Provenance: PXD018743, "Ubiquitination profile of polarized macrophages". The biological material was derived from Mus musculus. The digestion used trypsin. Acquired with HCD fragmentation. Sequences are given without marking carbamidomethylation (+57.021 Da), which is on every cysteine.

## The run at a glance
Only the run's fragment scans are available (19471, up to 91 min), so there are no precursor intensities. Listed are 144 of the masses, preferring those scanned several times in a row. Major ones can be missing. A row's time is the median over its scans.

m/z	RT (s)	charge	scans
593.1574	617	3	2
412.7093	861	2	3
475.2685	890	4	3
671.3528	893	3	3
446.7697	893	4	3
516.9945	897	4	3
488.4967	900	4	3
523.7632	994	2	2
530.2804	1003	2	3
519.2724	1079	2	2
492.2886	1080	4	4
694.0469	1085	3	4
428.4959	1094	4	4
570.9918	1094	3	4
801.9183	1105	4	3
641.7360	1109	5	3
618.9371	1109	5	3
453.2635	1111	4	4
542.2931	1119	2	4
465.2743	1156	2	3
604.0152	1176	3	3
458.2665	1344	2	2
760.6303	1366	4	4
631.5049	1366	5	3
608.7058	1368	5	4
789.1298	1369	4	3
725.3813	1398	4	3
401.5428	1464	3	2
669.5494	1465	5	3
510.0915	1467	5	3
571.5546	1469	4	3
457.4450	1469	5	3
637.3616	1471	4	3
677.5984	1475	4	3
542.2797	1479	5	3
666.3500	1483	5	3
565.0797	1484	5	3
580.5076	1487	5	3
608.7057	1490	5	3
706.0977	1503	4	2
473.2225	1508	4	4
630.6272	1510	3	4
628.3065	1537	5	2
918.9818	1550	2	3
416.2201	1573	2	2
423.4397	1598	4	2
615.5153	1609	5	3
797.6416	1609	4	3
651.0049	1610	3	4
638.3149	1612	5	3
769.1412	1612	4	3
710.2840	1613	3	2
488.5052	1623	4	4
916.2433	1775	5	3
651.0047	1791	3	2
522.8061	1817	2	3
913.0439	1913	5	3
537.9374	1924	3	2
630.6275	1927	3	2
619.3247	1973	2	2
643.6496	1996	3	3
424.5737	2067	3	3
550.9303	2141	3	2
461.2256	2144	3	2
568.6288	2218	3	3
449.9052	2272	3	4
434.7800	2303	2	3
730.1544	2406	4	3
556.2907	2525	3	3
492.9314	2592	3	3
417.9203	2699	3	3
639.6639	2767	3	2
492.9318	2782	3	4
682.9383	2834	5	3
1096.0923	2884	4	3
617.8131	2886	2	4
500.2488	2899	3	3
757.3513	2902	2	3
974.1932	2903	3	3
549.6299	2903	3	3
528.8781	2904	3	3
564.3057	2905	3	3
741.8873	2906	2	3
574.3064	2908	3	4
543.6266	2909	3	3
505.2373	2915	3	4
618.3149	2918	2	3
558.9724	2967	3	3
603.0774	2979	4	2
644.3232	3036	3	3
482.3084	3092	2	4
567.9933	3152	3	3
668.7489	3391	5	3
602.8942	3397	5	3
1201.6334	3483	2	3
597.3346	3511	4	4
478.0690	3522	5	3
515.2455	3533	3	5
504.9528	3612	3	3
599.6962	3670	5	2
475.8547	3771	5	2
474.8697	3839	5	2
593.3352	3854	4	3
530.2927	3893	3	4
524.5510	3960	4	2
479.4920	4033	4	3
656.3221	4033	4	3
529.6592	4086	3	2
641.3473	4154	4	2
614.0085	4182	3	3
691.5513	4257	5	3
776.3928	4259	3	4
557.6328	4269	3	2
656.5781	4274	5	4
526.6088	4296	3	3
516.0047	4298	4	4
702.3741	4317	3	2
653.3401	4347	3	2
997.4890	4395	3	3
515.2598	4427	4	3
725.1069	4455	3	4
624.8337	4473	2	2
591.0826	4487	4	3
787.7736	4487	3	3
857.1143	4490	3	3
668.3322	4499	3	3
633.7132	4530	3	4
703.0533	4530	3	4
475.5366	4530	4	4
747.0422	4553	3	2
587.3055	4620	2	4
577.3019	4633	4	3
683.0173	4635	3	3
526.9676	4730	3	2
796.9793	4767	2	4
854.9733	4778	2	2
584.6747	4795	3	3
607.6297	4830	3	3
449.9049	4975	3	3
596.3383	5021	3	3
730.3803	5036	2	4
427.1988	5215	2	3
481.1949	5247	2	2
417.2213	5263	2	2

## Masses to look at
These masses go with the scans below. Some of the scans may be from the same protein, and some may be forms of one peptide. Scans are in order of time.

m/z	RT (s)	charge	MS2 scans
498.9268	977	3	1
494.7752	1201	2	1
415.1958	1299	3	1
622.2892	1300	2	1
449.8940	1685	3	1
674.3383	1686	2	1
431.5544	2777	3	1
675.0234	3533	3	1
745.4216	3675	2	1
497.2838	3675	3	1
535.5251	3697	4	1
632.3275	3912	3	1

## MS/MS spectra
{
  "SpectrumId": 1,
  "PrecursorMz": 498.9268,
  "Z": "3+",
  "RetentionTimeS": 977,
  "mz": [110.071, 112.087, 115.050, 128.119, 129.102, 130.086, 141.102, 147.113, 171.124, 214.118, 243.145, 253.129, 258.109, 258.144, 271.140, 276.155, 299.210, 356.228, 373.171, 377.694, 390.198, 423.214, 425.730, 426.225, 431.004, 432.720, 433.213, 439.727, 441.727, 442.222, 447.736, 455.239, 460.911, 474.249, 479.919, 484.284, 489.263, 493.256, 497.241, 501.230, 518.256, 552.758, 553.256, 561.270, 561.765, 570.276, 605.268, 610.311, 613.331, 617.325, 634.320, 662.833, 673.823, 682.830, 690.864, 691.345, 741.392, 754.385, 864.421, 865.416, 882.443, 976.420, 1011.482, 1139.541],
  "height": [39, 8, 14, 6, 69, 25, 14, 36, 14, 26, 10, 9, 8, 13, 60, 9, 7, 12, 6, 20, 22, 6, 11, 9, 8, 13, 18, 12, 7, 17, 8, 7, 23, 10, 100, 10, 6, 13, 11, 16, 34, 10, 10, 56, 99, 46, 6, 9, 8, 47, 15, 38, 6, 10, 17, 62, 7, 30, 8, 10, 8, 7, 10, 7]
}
Rank 1: LK[+114.0429]QEQHVQNEK
Posterior probability: 0.99
Not ruled out: none
Explained peaks:
m/z 110.07: imm. H
m/z 129.10: y(1)-H2O
m/z 130.09: y(1)-NH3
m/z 147.11: y(1)
m/z 258.11: int. QE
m/z 258.14: y(2)-H2O
m/z 276.16: y(2)
m/z 356.23: b(2)
m/z 373.17: y(3)-NH3
m/z 377.69: y(6)++
m/z 390.20: y(3)
m/z 432.72: y(7)-H2O++
m/z 433.21: y(7)-NH3++
m/z 439.73: b(6)++
m/z 441.73: y(7)++
m/z 484.28: b(3)
m/z 489.26: b(7)++
m/z 493.26: precursor-NH3+++
m/z 497.24: y(8)-H2O++
m/z 501.23: y(4)-NH3
m/z 518.26: y(4)
m/z 561.27: y(9)-H2O++
m/z 561.77: y(9)-NH3++
m/z 570.28: y(9)++
m/z 610.31: b(9)++
m/z 613.33: b(4)
m/z 617.33: y(5)
m/z 682.83: y(10)-NH3++
m/z 691.35: y(10)++
m/z 741.39: b(5)
m/z 754.39: y(6)
m/z 865.42: y(7)-NH3
m/z 882.44: y(7)
m/z 1011.48: y(8)
m/z 1139.54: y(9)

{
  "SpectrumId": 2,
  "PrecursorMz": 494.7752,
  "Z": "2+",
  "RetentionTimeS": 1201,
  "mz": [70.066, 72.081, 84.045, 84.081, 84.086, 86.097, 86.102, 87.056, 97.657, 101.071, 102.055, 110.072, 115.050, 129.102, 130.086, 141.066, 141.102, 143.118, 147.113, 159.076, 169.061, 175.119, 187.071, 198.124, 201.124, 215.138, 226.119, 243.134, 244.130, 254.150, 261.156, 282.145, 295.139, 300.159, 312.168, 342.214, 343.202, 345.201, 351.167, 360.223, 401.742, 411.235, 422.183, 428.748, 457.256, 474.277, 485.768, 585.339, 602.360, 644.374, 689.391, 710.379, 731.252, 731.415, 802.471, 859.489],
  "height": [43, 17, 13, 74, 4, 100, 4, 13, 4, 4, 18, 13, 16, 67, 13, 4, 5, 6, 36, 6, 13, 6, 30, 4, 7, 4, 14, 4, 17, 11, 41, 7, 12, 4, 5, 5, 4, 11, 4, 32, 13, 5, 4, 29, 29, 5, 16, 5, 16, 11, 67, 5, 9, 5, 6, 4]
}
Rank 1: EGLSK[+114.0429]VNK
Posterior probability: 0.99
Not ruled out: none
Explained peaks:
m/z 72.08: imm. V
m/z 84.05: imm. E-H2O
m/z 84.08: imm. K-NH3
m/z 86.10: imm. L/I
m/z 87.06: imm. N
m/z 102.06: a(1)
m/z 129.10: y(1)-H2O
m/z 130.09: y(1)-NH3
m/z 147.11: y(1)
m/z 159.08: a(2)
m/z 169.06: b(2)-H2O
m/z 187.07: b(2)
m/z 201.12: int. LS
m/z 244.13: y(2)-NH3
m/z 261.16: y(2)
m/z 282.15: b(3)-H2O
m/z 300.16: b(3)
m/z 342.21: y(3)-H2O
m/z 345.20: y(5)++
m/z 360.22: y(3)
m/z 401.74: y(6)++
m/z 485.77: precursor-H2O++
m/z 585.34: y(4)-NH3
m/z 602.36: y(4)
m/z 689.39: y(5)
m/z 710.38: b(6)-H2O
m/z 802.47: y(6)
m/z 859.49: y(7)

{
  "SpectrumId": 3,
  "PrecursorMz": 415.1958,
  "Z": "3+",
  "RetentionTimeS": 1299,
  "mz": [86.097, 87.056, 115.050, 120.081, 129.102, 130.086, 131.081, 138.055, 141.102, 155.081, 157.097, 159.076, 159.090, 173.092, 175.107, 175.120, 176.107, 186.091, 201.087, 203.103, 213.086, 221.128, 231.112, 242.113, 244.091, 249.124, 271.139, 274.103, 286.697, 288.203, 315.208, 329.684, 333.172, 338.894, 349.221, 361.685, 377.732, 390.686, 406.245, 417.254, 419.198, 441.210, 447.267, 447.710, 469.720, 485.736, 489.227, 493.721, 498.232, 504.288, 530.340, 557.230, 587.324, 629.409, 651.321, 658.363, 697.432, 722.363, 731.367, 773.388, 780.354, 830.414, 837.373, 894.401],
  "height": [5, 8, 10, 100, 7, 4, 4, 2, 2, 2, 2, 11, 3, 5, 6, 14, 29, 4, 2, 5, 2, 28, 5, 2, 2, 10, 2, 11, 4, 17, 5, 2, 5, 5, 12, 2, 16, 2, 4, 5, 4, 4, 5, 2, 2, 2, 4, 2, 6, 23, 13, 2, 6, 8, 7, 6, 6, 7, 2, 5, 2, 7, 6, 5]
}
Rank 1: FTTGDAM[+15.9949]SK[+114.0429]R
Posterior probability: 0.99
Not ruled out: none
Explained peaks:
m/z 120.08: imm. F
m/z 131.08: int. TG-CO
m/z 159.08: int. TG
m/z 175.11: int. TT-CO
m/z 175.12: y(1)
m/z 203.10: int. TT
m/z 221.13: a(2)
m/z 231.11: b(2)-H2O
m/z 244.09: int. GDA
m/z 249.12: b(2)
m/z 274.10: int. TGD
m/z 329.68: y(5)-CH4SO++
m/z 361.69: y(5)++
m/z 417.25: y(2)
m/z 419.20: y(6)++
m/z 447.71: y(7)++
m/z 489.23: y(8)-H2O++
m/z 498.23: y(8)++
m/z 504.29: y(3)
m/z 587.32: y(4)-CH4SO
m/z 651.32: y(4)
m/z 658.36: y(5)-CH4SO
m/z 722.36: y(5)
m/z 773.39: y(6)-CH4SO
m/z 830.41: y(7)-CH4SO
m/z 837.37: y(6)
m/z 894.40: y(7)

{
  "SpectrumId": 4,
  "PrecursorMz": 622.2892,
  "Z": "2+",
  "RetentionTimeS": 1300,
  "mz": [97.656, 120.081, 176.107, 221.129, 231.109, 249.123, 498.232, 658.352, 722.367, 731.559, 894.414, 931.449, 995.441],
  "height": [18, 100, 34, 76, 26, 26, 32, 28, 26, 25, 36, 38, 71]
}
Same neutral mass as scan 3, in a different charge state and at about the same time. The peaks in common include scan 3's b(2), y(5), y(7) and y(8)++.
Rank 1: FTTGDAM[+15.9949]SK[+114.0429]R
Posterior probability: 0.90
Not ruled out: none
Explained peaks:
m/z 120.08: imm. F
m/z 221.13: a(2)
m/z 231.11: b(2)-H2O
m/z 249.12: b(2)
m/z 498.23: y(8)++
m/z 722.37: y(5)
m/z 894.41: y(7)
m/z 995.44: y(8)

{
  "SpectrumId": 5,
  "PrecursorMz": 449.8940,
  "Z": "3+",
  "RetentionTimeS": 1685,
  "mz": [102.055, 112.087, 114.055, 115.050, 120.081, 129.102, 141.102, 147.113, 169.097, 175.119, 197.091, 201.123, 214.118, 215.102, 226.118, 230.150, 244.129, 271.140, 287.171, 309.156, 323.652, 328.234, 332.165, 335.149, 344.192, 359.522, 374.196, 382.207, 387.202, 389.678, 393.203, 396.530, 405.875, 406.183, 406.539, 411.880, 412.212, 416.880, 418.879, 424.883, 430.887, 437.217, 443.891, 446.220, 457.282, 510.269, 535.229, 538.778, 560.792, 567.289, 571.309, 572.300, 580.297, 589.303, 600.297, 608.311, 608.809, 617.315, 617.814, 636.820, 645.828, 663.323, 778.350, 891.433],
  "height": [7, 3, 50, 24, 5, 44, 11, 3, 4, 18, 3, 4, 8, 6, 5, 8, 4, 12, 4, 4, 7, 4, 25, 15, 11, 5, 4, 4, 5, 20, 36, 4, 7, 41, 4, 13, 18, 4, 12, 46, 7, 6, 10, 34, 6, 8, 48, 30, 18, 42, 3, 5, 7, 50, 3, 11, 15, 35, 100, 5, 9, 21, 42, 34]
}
Rank 1: [+42.0106]-ATK[+114.0429]IDKEACR
Posterior probability: 0.99
Not ruled out: none
Explained peaks:
m/z 102.06: imm. E
m/z 112.09: imm. R-NH3
m/z 114.06: b(1)
m/z 175.12: y(1)
m/z 197.09: b(2)-H2O
m/z 215.10: b(2)
m/z 244.13: int. DK
m/z 323.65: y(5)-NH3++
m/z 332.17: y(5)++
m/z 335.15: y(2)
m/z 344.19: int. TK[+114.0429]
m/z 389.68: y(6)++
m/z 406.18: y(3)
m/z 412.21: y(9)+++
m/z 437.22: y(7)-H2O++
m/z 443.89: precursor-H2O+++
m/z 446.22: y(7)++
m/z 535.23: y(4)
m/z 567.29: y(8)++
m/z 572.30: int. TK[+114.0429]ID
m/z 608.81: y(9)-H2O++
m/z 617.81: y(9)++
m/z 663.32: y(5)
m/z 778.35: y(6)
m/z 891.43: y(7)

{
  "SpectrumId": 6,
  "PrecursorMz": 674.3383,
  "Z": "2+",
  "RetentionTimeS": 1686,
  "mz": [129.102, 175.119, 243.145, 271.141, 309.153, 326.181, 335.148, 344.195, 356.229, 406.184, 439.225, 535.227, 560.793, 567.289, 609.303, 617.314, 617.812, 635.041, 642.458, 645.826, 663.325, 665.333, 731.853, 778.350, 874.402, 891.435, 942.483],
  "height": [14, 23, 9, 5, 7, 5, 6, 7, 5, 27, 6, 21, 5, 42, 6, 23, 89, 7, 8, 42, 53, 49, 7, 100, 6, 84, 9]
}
Same neutral mass as scan 5, in a different charge state and at about the same time. Recurring here: that scan's y(2), y(3), y(4), y(5), y(6), y(7), y(8)++ and y(9)++.
Rank 1: [+42.0106]-ATK[+114.0429]IDKEACR
Posterior probability: 0.99
Not ruled out: none
Explained peaks:
m/z 175.12: y(1)
m/z 326.18: int. TK[+114.0429]-H2O
m/z 335.15: y(2)
m/z 344.20: int. TK[+114.0429]
m/z 356.23: int. K[+114.0429]I
m/z 406.18: y(3)
m/z 439.23: b(3)-H2O
m/z 535.23: y(4)
m/z 567.29: y(8)++
m/z 609.30: y(9)-NH3++
m/z 617.81: y(9)++
m/z 663.33: y(5)
m/z 665.33: precursor-H2O++
m/z 778.35: y(6)
m/z 874.40: y(7)-NH3
m/z 891.44: y(7)
m/z 942.48: b(7)

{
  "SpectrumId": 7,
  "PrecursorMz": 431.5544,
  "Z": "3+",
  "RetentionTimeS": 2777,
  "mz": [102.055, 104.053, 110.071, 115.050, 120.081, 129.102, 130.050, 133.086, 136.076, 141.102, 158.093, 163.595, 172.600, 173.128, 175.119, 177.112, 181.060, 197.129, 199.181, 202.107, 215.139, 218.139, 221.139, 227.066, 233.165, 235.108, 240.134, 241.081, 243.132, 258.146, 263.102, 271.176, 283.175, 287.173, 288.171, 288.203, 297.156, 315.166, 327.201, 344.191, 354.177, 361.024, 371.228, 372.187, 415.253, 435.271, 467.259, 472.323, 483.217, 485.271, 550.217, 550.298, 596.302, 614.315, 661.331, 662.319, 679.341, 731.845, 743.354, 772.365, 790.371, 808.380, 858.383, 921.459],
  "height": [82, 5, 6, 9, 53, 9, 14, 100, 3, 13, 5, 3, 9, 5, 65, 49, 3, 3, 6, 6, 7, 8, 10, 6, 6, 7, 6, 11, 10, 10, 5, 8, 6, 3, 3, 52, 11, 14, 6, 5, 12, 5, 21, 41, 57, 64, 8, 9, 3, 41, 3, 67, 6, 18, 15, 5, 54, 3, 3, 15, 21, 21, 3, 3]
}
Rank 1: K[+114.0429]ELEEDFIR
Posterior probability: 0.99
Not ruled out: none
Explained peaks:
m/z 102.06: imm. E
m/z 120.08: imm. F
m/z 158.09: y(1)-NH3
m/z 175.12: y(1)
m/z 215.14: int. EL-CO
m/z 218.14: y(3)++
m/z 235.11: int. DF-CO
m/z 243.13: int. EL
m/z 263.10: int. DF
m/z 271.18: y(2)-NH3
m/z 288.20: y(2)
m/z 344.19: a(2)
m/z 354.18: b(2)-H2O
m/z 372.19: b(2)
m/z 435.27: y(3)
m/z 467.26: b(3)-H2O
m/z 485.27: b(3)
m/z 550.30: y(4)
m/z 596.30: b(4)-H2O
m/z 614.32: b(4)
m/z 661.33: y(5)-H2O
m/z 662.32: y(5)-NH3
m/z 679.34: y(5)
m/z 743.35: b(5)
m/z 790.37: y(6)-H2O
m/z 808.38: y(6)
m/z 858.38: b(6)
m/z 921.46: y(7)

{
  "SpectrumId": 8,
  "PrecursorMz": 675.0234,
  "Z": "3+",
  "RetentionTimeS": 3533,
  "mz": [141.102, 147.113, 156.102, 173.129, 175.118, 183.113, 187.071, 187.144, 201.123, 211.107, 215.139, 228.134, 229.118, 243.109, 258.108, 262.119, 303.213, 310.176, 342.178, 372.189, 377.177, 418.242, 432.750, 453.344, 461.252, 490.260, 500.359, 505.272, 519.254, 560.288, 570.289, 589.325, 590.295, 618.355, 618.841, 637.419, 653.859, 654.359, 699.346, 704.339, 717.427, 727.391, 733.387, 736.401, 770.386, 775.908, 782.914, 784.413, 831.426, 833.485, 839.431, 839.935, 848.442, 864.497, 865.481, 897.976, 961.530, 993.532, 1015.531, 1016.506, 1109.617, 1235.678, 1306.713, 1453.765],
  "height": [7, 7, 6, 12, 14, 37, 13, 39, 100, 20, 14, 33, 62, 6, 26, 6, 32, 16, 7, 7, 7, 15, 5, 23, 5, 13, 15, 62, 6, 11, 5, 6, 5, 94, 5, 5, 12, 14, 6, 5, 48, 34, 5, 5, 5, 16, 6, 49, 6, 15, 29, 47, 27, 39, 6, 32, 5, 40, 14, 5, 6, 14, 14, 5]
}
Rank 1: EVVQNFAK[+114.0429]EFVISDRK
Posterior probability: 0.99
Not ruled out: none
Explained peaks:
m/z 147.11: y(1)
m/z 201.12: a(2)
m/z 211.11: b(2)-H2O
m/z 228.13: int. VQ
m/z 229.12: b(2)
m/z 243.11: int. QN
m/z 262.12: int. NF
m/z 303.21: y(2)
m/z 310.18: b(3)-H2O
m/z 342.18: int. VQN
m/z 372.19: int. K[+114.0429]E
m/z 418.24: y(3)
m/z 432.75: y(7)++
m/z 461.25: int. FAK[+114.0429]
m/z 505.27: y(4)
m/z 519.25: int. K[+114.0429]EF
m/z 570.29: b(5)
m/z 590.30: int. FAK[+114.0429]E
m/z 618.36: y(5)
m/z 653.86: y(10)++
m/z 654.36: y(10)++ M+1
m/z 699.35: b(6)-H2O
m/z 717.43: y(6)
m/z 727.39: y(11)++
m/z 770.39: b(7)-H2O
m/z 775.91: y(12)-NH3++
m/z 784.41: y(12)++
m/z 839.43: y(13)-H2O++
m/z 839.94: y(13)-NH3++
m/z 848.44: y(13)++
m/z 864.50: y(7)
m/z 897.98: y(14)++
m/z 993.53: y(8)
m/z 1235.68: y(9)
m/z 1306.71: y(10)
m/z 1453.77: y(11)

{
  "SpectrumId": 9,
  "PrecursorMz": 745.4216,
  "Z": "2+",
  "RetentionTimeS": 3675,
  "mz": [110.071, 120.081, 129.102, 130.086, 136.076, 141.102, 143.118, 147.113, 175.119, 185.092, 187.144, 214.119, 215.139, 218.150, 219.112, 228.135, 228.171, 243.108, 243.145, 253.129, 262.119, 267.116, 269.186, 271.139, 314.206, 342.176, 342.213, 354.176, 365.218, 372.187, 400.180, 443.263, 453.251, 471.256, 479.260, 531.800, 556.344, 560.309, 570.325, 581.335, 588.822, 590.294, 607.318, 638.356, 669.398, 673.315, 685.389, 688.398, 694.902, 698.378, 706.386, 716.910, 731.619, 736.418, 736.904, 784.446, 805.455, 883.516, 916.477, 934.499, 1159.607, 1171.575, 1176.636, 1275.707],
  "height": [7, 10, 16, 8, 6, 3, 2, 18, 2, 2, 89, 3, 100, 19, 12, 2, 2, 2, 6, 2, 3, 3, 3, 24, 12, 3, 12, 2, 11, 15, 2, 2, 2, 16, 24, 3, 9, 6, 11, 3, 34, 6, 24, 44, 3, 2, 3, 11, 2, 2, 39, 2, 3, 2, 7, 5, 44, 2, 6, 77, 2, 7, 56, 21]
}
Rank 1: TLVK[+114.0429]EVVQNFAK
Posterior probability: 0.99
Not ruled out: none
Explained peaks:
m/z 120.08: imm. F
m/z 129.10: y(1)-H2O
m/z 130.09: y(1)-NH3
m/z 147.11: y(1)
m/z 187.14: a(2)
m/z 215.14: b(2)
m/z 218.15: y(2)
m/z 219.11: int. FA
m/z 228.14: int. VQ
m/z 243.11: int. QN
m/z 262.12: int. NF
m/z 314.21: b(3)
m/z 342.18: int. VQN
m/z 342.21: int. VK[+114.0429]
m/z 354.18: int. K[+114.0429]E-H2O
m/z 365.22: y(3)
m/z 372.19: int. K[+114.0429]E
m/z 471.26: int. VK[+114.0429]E
m/z 479.26: y(4)
m/z 556.34: b(4)
m/z 570.33: int. VK[+114.0429]EV
m/z 588.82: y(9)++
m/z 590.29: y(5)-NH3
m/z 607.32: y(5)
m/z 638.36: y(10)++
m/z 685.39: b(5)
m/z 694.90: y(11)++
m/z 706.39: y(6)
m/z 736.42: precursor-H2O++
m/z 736.90: precursor-NH3++
m/z 805.46: y(7)
m/z 883.52: b(7)
m/z 934.50: y(8)
m/z 1159.61: y(9)-NH3
m/z 1176.64: y(9)
m/z 1275.71: y(10)

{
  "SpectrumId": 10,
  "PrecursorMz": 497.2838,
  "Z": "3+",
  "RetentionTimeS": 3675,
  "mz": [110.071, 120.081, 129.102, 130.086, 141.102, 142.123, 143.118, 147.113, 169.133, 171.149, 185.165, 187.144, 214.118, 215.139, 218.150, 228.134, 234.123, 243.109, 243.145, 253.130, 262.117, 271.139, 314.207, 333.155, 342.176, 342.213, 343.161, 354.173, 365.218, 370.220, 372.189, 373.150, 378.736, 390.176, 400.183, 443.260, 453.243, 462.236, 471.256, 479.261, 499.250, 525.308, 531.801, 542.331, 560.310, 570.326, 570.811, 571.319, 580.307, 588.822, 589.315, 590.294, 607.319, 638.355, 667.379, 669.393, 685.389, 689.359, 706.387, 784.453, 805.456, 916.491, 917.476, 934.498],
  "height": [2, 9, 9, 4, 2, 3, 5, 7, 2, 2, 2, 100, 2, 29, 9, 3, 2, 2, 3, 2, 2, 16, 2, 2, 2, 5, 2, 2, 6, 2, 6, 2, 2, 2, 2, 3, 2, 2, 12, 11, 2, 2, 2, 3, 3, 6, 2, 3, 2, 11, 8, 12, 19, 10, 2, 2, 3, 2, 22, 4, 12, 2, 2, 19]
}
Same neutral mass as scan 9, in a different charge state and at about the same time. The peaks in common include scan 9's y(3), y(4), y(5), y(6), y(7), y(8), y(9)++ and y(10)++.
Rank 1: TLVK[+114.0429]EVVQNFAK
Posterior probability: 0.99
Not ruled out: none
Explained peaks:
m/z 120.08: imm. F
m/z 129.10: y(1)-H2O
m/z 130.09: y(1)-NH3
m/z 147.11: y(1)
m/z 187.14: a(2)
m/z 215.14: b(2)
m/z 218.15: y(2)
m/z 228.13: int. VQ
m/z 234.12: int. NF-CO
m/z 243.11: int. QN
m/z 262.12: int. NF
m/z 314.21: b(3)
m/z 333.16: int. NFA
m/z 342.18: int. VQN
m/z 342.21: int. VK[+114.0429]
m/z 365.22: y(3)
m/z 372.19: int. K[+114.0429]E
m/z 390.18: int. QNF
m/z 453.24: int. VK[+114.0429]E-H2O
m/z 462.24: y(4)-NH3
m/z 471.26: int. VK[+114.0429]E
m/z 479.26: y(4)
m/z 570.33: int. VK[+114.0429]EV
m/z 580.31: y(9)-NH3++
m/z 588.82: y(9)++
m/z 590.29: y(5)-NH3
m/z 607.32: y(5)
m/z 638.36: y(10)++
m/z 667.38: b(5)-H2O
m/z 685.39: b(5)
m/z 689.36: y(6)-NH3
m/z 706.39: y(6)
m/z 784.45: b(6)
m/z 805.46: y(7)
m/z 916.49: y(8)-H2O
m/z 917.48: y(8)-NH3
m/z 934.50: y(8)

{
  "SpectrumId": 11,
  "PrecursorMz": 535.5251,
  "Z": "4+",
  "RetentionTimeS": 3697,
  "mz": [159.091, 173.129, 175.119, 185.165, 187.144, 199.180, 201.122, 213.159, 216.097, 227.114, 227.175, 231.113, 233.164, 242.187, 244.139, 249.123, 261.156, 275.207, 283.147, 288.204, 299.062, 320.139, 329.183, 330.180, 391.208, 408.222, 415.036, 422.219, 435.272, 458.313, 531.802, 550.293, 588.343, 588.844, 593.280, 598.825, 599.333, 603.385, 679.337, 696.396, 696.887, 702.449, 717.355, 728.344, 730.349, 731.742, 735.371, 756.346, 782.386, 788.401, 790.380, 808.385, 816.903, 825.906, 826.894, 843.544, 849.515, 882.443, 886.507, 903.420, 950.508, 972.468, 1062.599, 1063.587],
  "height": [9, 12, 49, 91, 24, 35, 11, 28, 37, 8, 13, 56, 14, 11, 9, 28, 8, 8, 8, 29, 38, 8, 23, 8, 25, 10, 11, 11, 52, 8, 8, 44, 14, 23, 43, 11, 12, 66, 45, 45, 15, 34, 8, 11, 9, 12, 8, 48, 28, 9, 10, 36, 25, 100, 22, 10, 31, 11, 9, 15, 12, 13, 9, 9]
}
Against scan 7, the neutral mass is about 846.43 Da heavier. Shared peaks include scan 7's y(1), y(2), y(3), y(4), y(5) and y(6).
Rank 1: EFVISDRK[+114.0429]ELEEDFIR
Posterior probability: 0.99
Not ruled out: none
Explained peaks:
m/z 175.12: y(1)
m/z 249.12: a(2)
m/z 288.20: y(2)
m/z 435.27: y(3)
m/z 550.29: y(4)
m/z 679.34: y(5)
m/z 782.39: y(11)++
m/z 790.38: y(6)-H2O
m/z 808.39: y(6)
m/z 816.90: y(12)-H2O++
m/z 825.91: y(12)++
m/z 882.44: y(13)++

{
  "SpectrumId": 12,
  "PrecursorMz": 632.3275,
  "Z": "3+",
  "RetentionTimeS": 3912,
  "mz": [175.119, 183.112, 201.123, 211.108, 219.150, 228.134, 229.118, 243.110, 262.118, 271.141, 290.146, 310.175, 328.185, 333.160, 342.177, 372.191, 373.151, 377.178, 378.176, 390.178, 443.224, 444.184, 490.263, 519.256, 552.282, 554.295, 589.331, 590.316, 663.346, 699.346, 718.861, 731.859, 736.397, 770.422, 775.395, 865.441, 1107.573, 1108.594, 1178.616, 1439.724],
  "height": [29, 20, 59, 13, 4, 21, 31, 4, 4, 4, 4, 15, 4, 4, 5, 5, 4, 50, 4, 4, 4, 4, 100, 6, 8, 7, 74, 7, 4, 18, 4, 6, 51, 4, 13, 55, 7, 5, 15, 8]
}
Compared with scan 8, this peptide measures about 128.09 Da lighter. The peaks in common include that scan's b(2). Shifted by that mass: that scan's y(2) to 175.12 (y(1) here), y(3) to 290.15 (y(2) here), y(4) to 377.18 (y(3) here), y(5) to 490.26 (y(4) here), y(6) to 589.33 (y(5) here).
Rank 1: EVVQNFAK[+114.0429]EFVISDR
Posterior probability: 0.99
Not ruled out: none
Explained peaks:
m/z 175.12: y(1)
m/z 201.12: a(2)
m/z 211.11: b(2)-H2O
m/z 228.13: int. VQ
m/z 229.12: b(2)
m/z 243.11: int. QN
m/z 262.12: int. NF
m/z 290.15: y(2)
m/z 310.18: b(3)-H2O
m/z 328.19: b(3)
m/z 342.18: int. VQN
m/z 377.18: y(3)
m/z 390.18: int. QNF
m/z 443.22: int. AK[+114.0429]E
m/z 490.26: y(4)
m/z 519.26: int. K[+114.0429]EF
m/z 552.28: b(5)-H2O
m/z 554.30: y(8)++
m/z 589.33: y(5)
m/z 663.35: y(10)++
m/z 699.35: b(6)-H2O
m/z 736.40: y(6)
m/z 775.40: y(12)-H2O++
m/z 865.44: y(7)
m/z 1107.57: y(8)
m/z 1178.62: y(9)
m/z 1439.72: y(11)

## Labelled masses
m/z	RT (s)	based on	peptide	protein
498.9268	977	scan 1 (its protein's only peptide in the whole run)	LK[+114.0429]QEQHVQNEK	Prkx (rests on one peptide)
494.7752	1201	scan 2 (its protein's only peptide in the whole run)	EGLSK[+114.0429]VNK	Gpr108 (rests on one peptide)
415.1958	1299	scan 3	FTTGDAM[+15.9949]SK[+114.0429]R	Cotl1
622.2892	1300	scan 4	FTTGDAM[+15.9949]SK[+114.0429]R	Cotl1
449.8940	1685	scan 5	[+42.0106]-ATK[+114.0429]IDKEACR	Cotl1
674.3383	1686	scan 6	[+42.0106]-ATK[+114.0429]IDKEACR	Cotl1
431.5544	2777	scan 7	K[+114.0429]ELEEDFIR	Cotl1
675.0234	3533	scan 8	EVVQNFAK[+114.0429]EFVISDRK	Cotl1
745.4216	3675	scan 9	TLVK[+114.0429]EVVQNFAK	Cotl1
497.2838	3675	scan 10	TLVK[+114.0429]EVVQNFAK	Cotl1
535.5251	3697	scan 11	EFVISDRK[+114.0429]ELEEDFIR	Cotl1
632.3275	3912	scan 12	EVVQNFAK[+114.0429]EFVISDR	Cotl1

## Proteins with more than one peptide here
- Scans 3, 4, 5, 6, 7, 8, 9, 10, 11 and 12: 7 peptides of Coactosin-like protein (Cotl1, Q9CQI6). These scans cover residues 2-11, 64-73 and 99-126 of its 142 residues.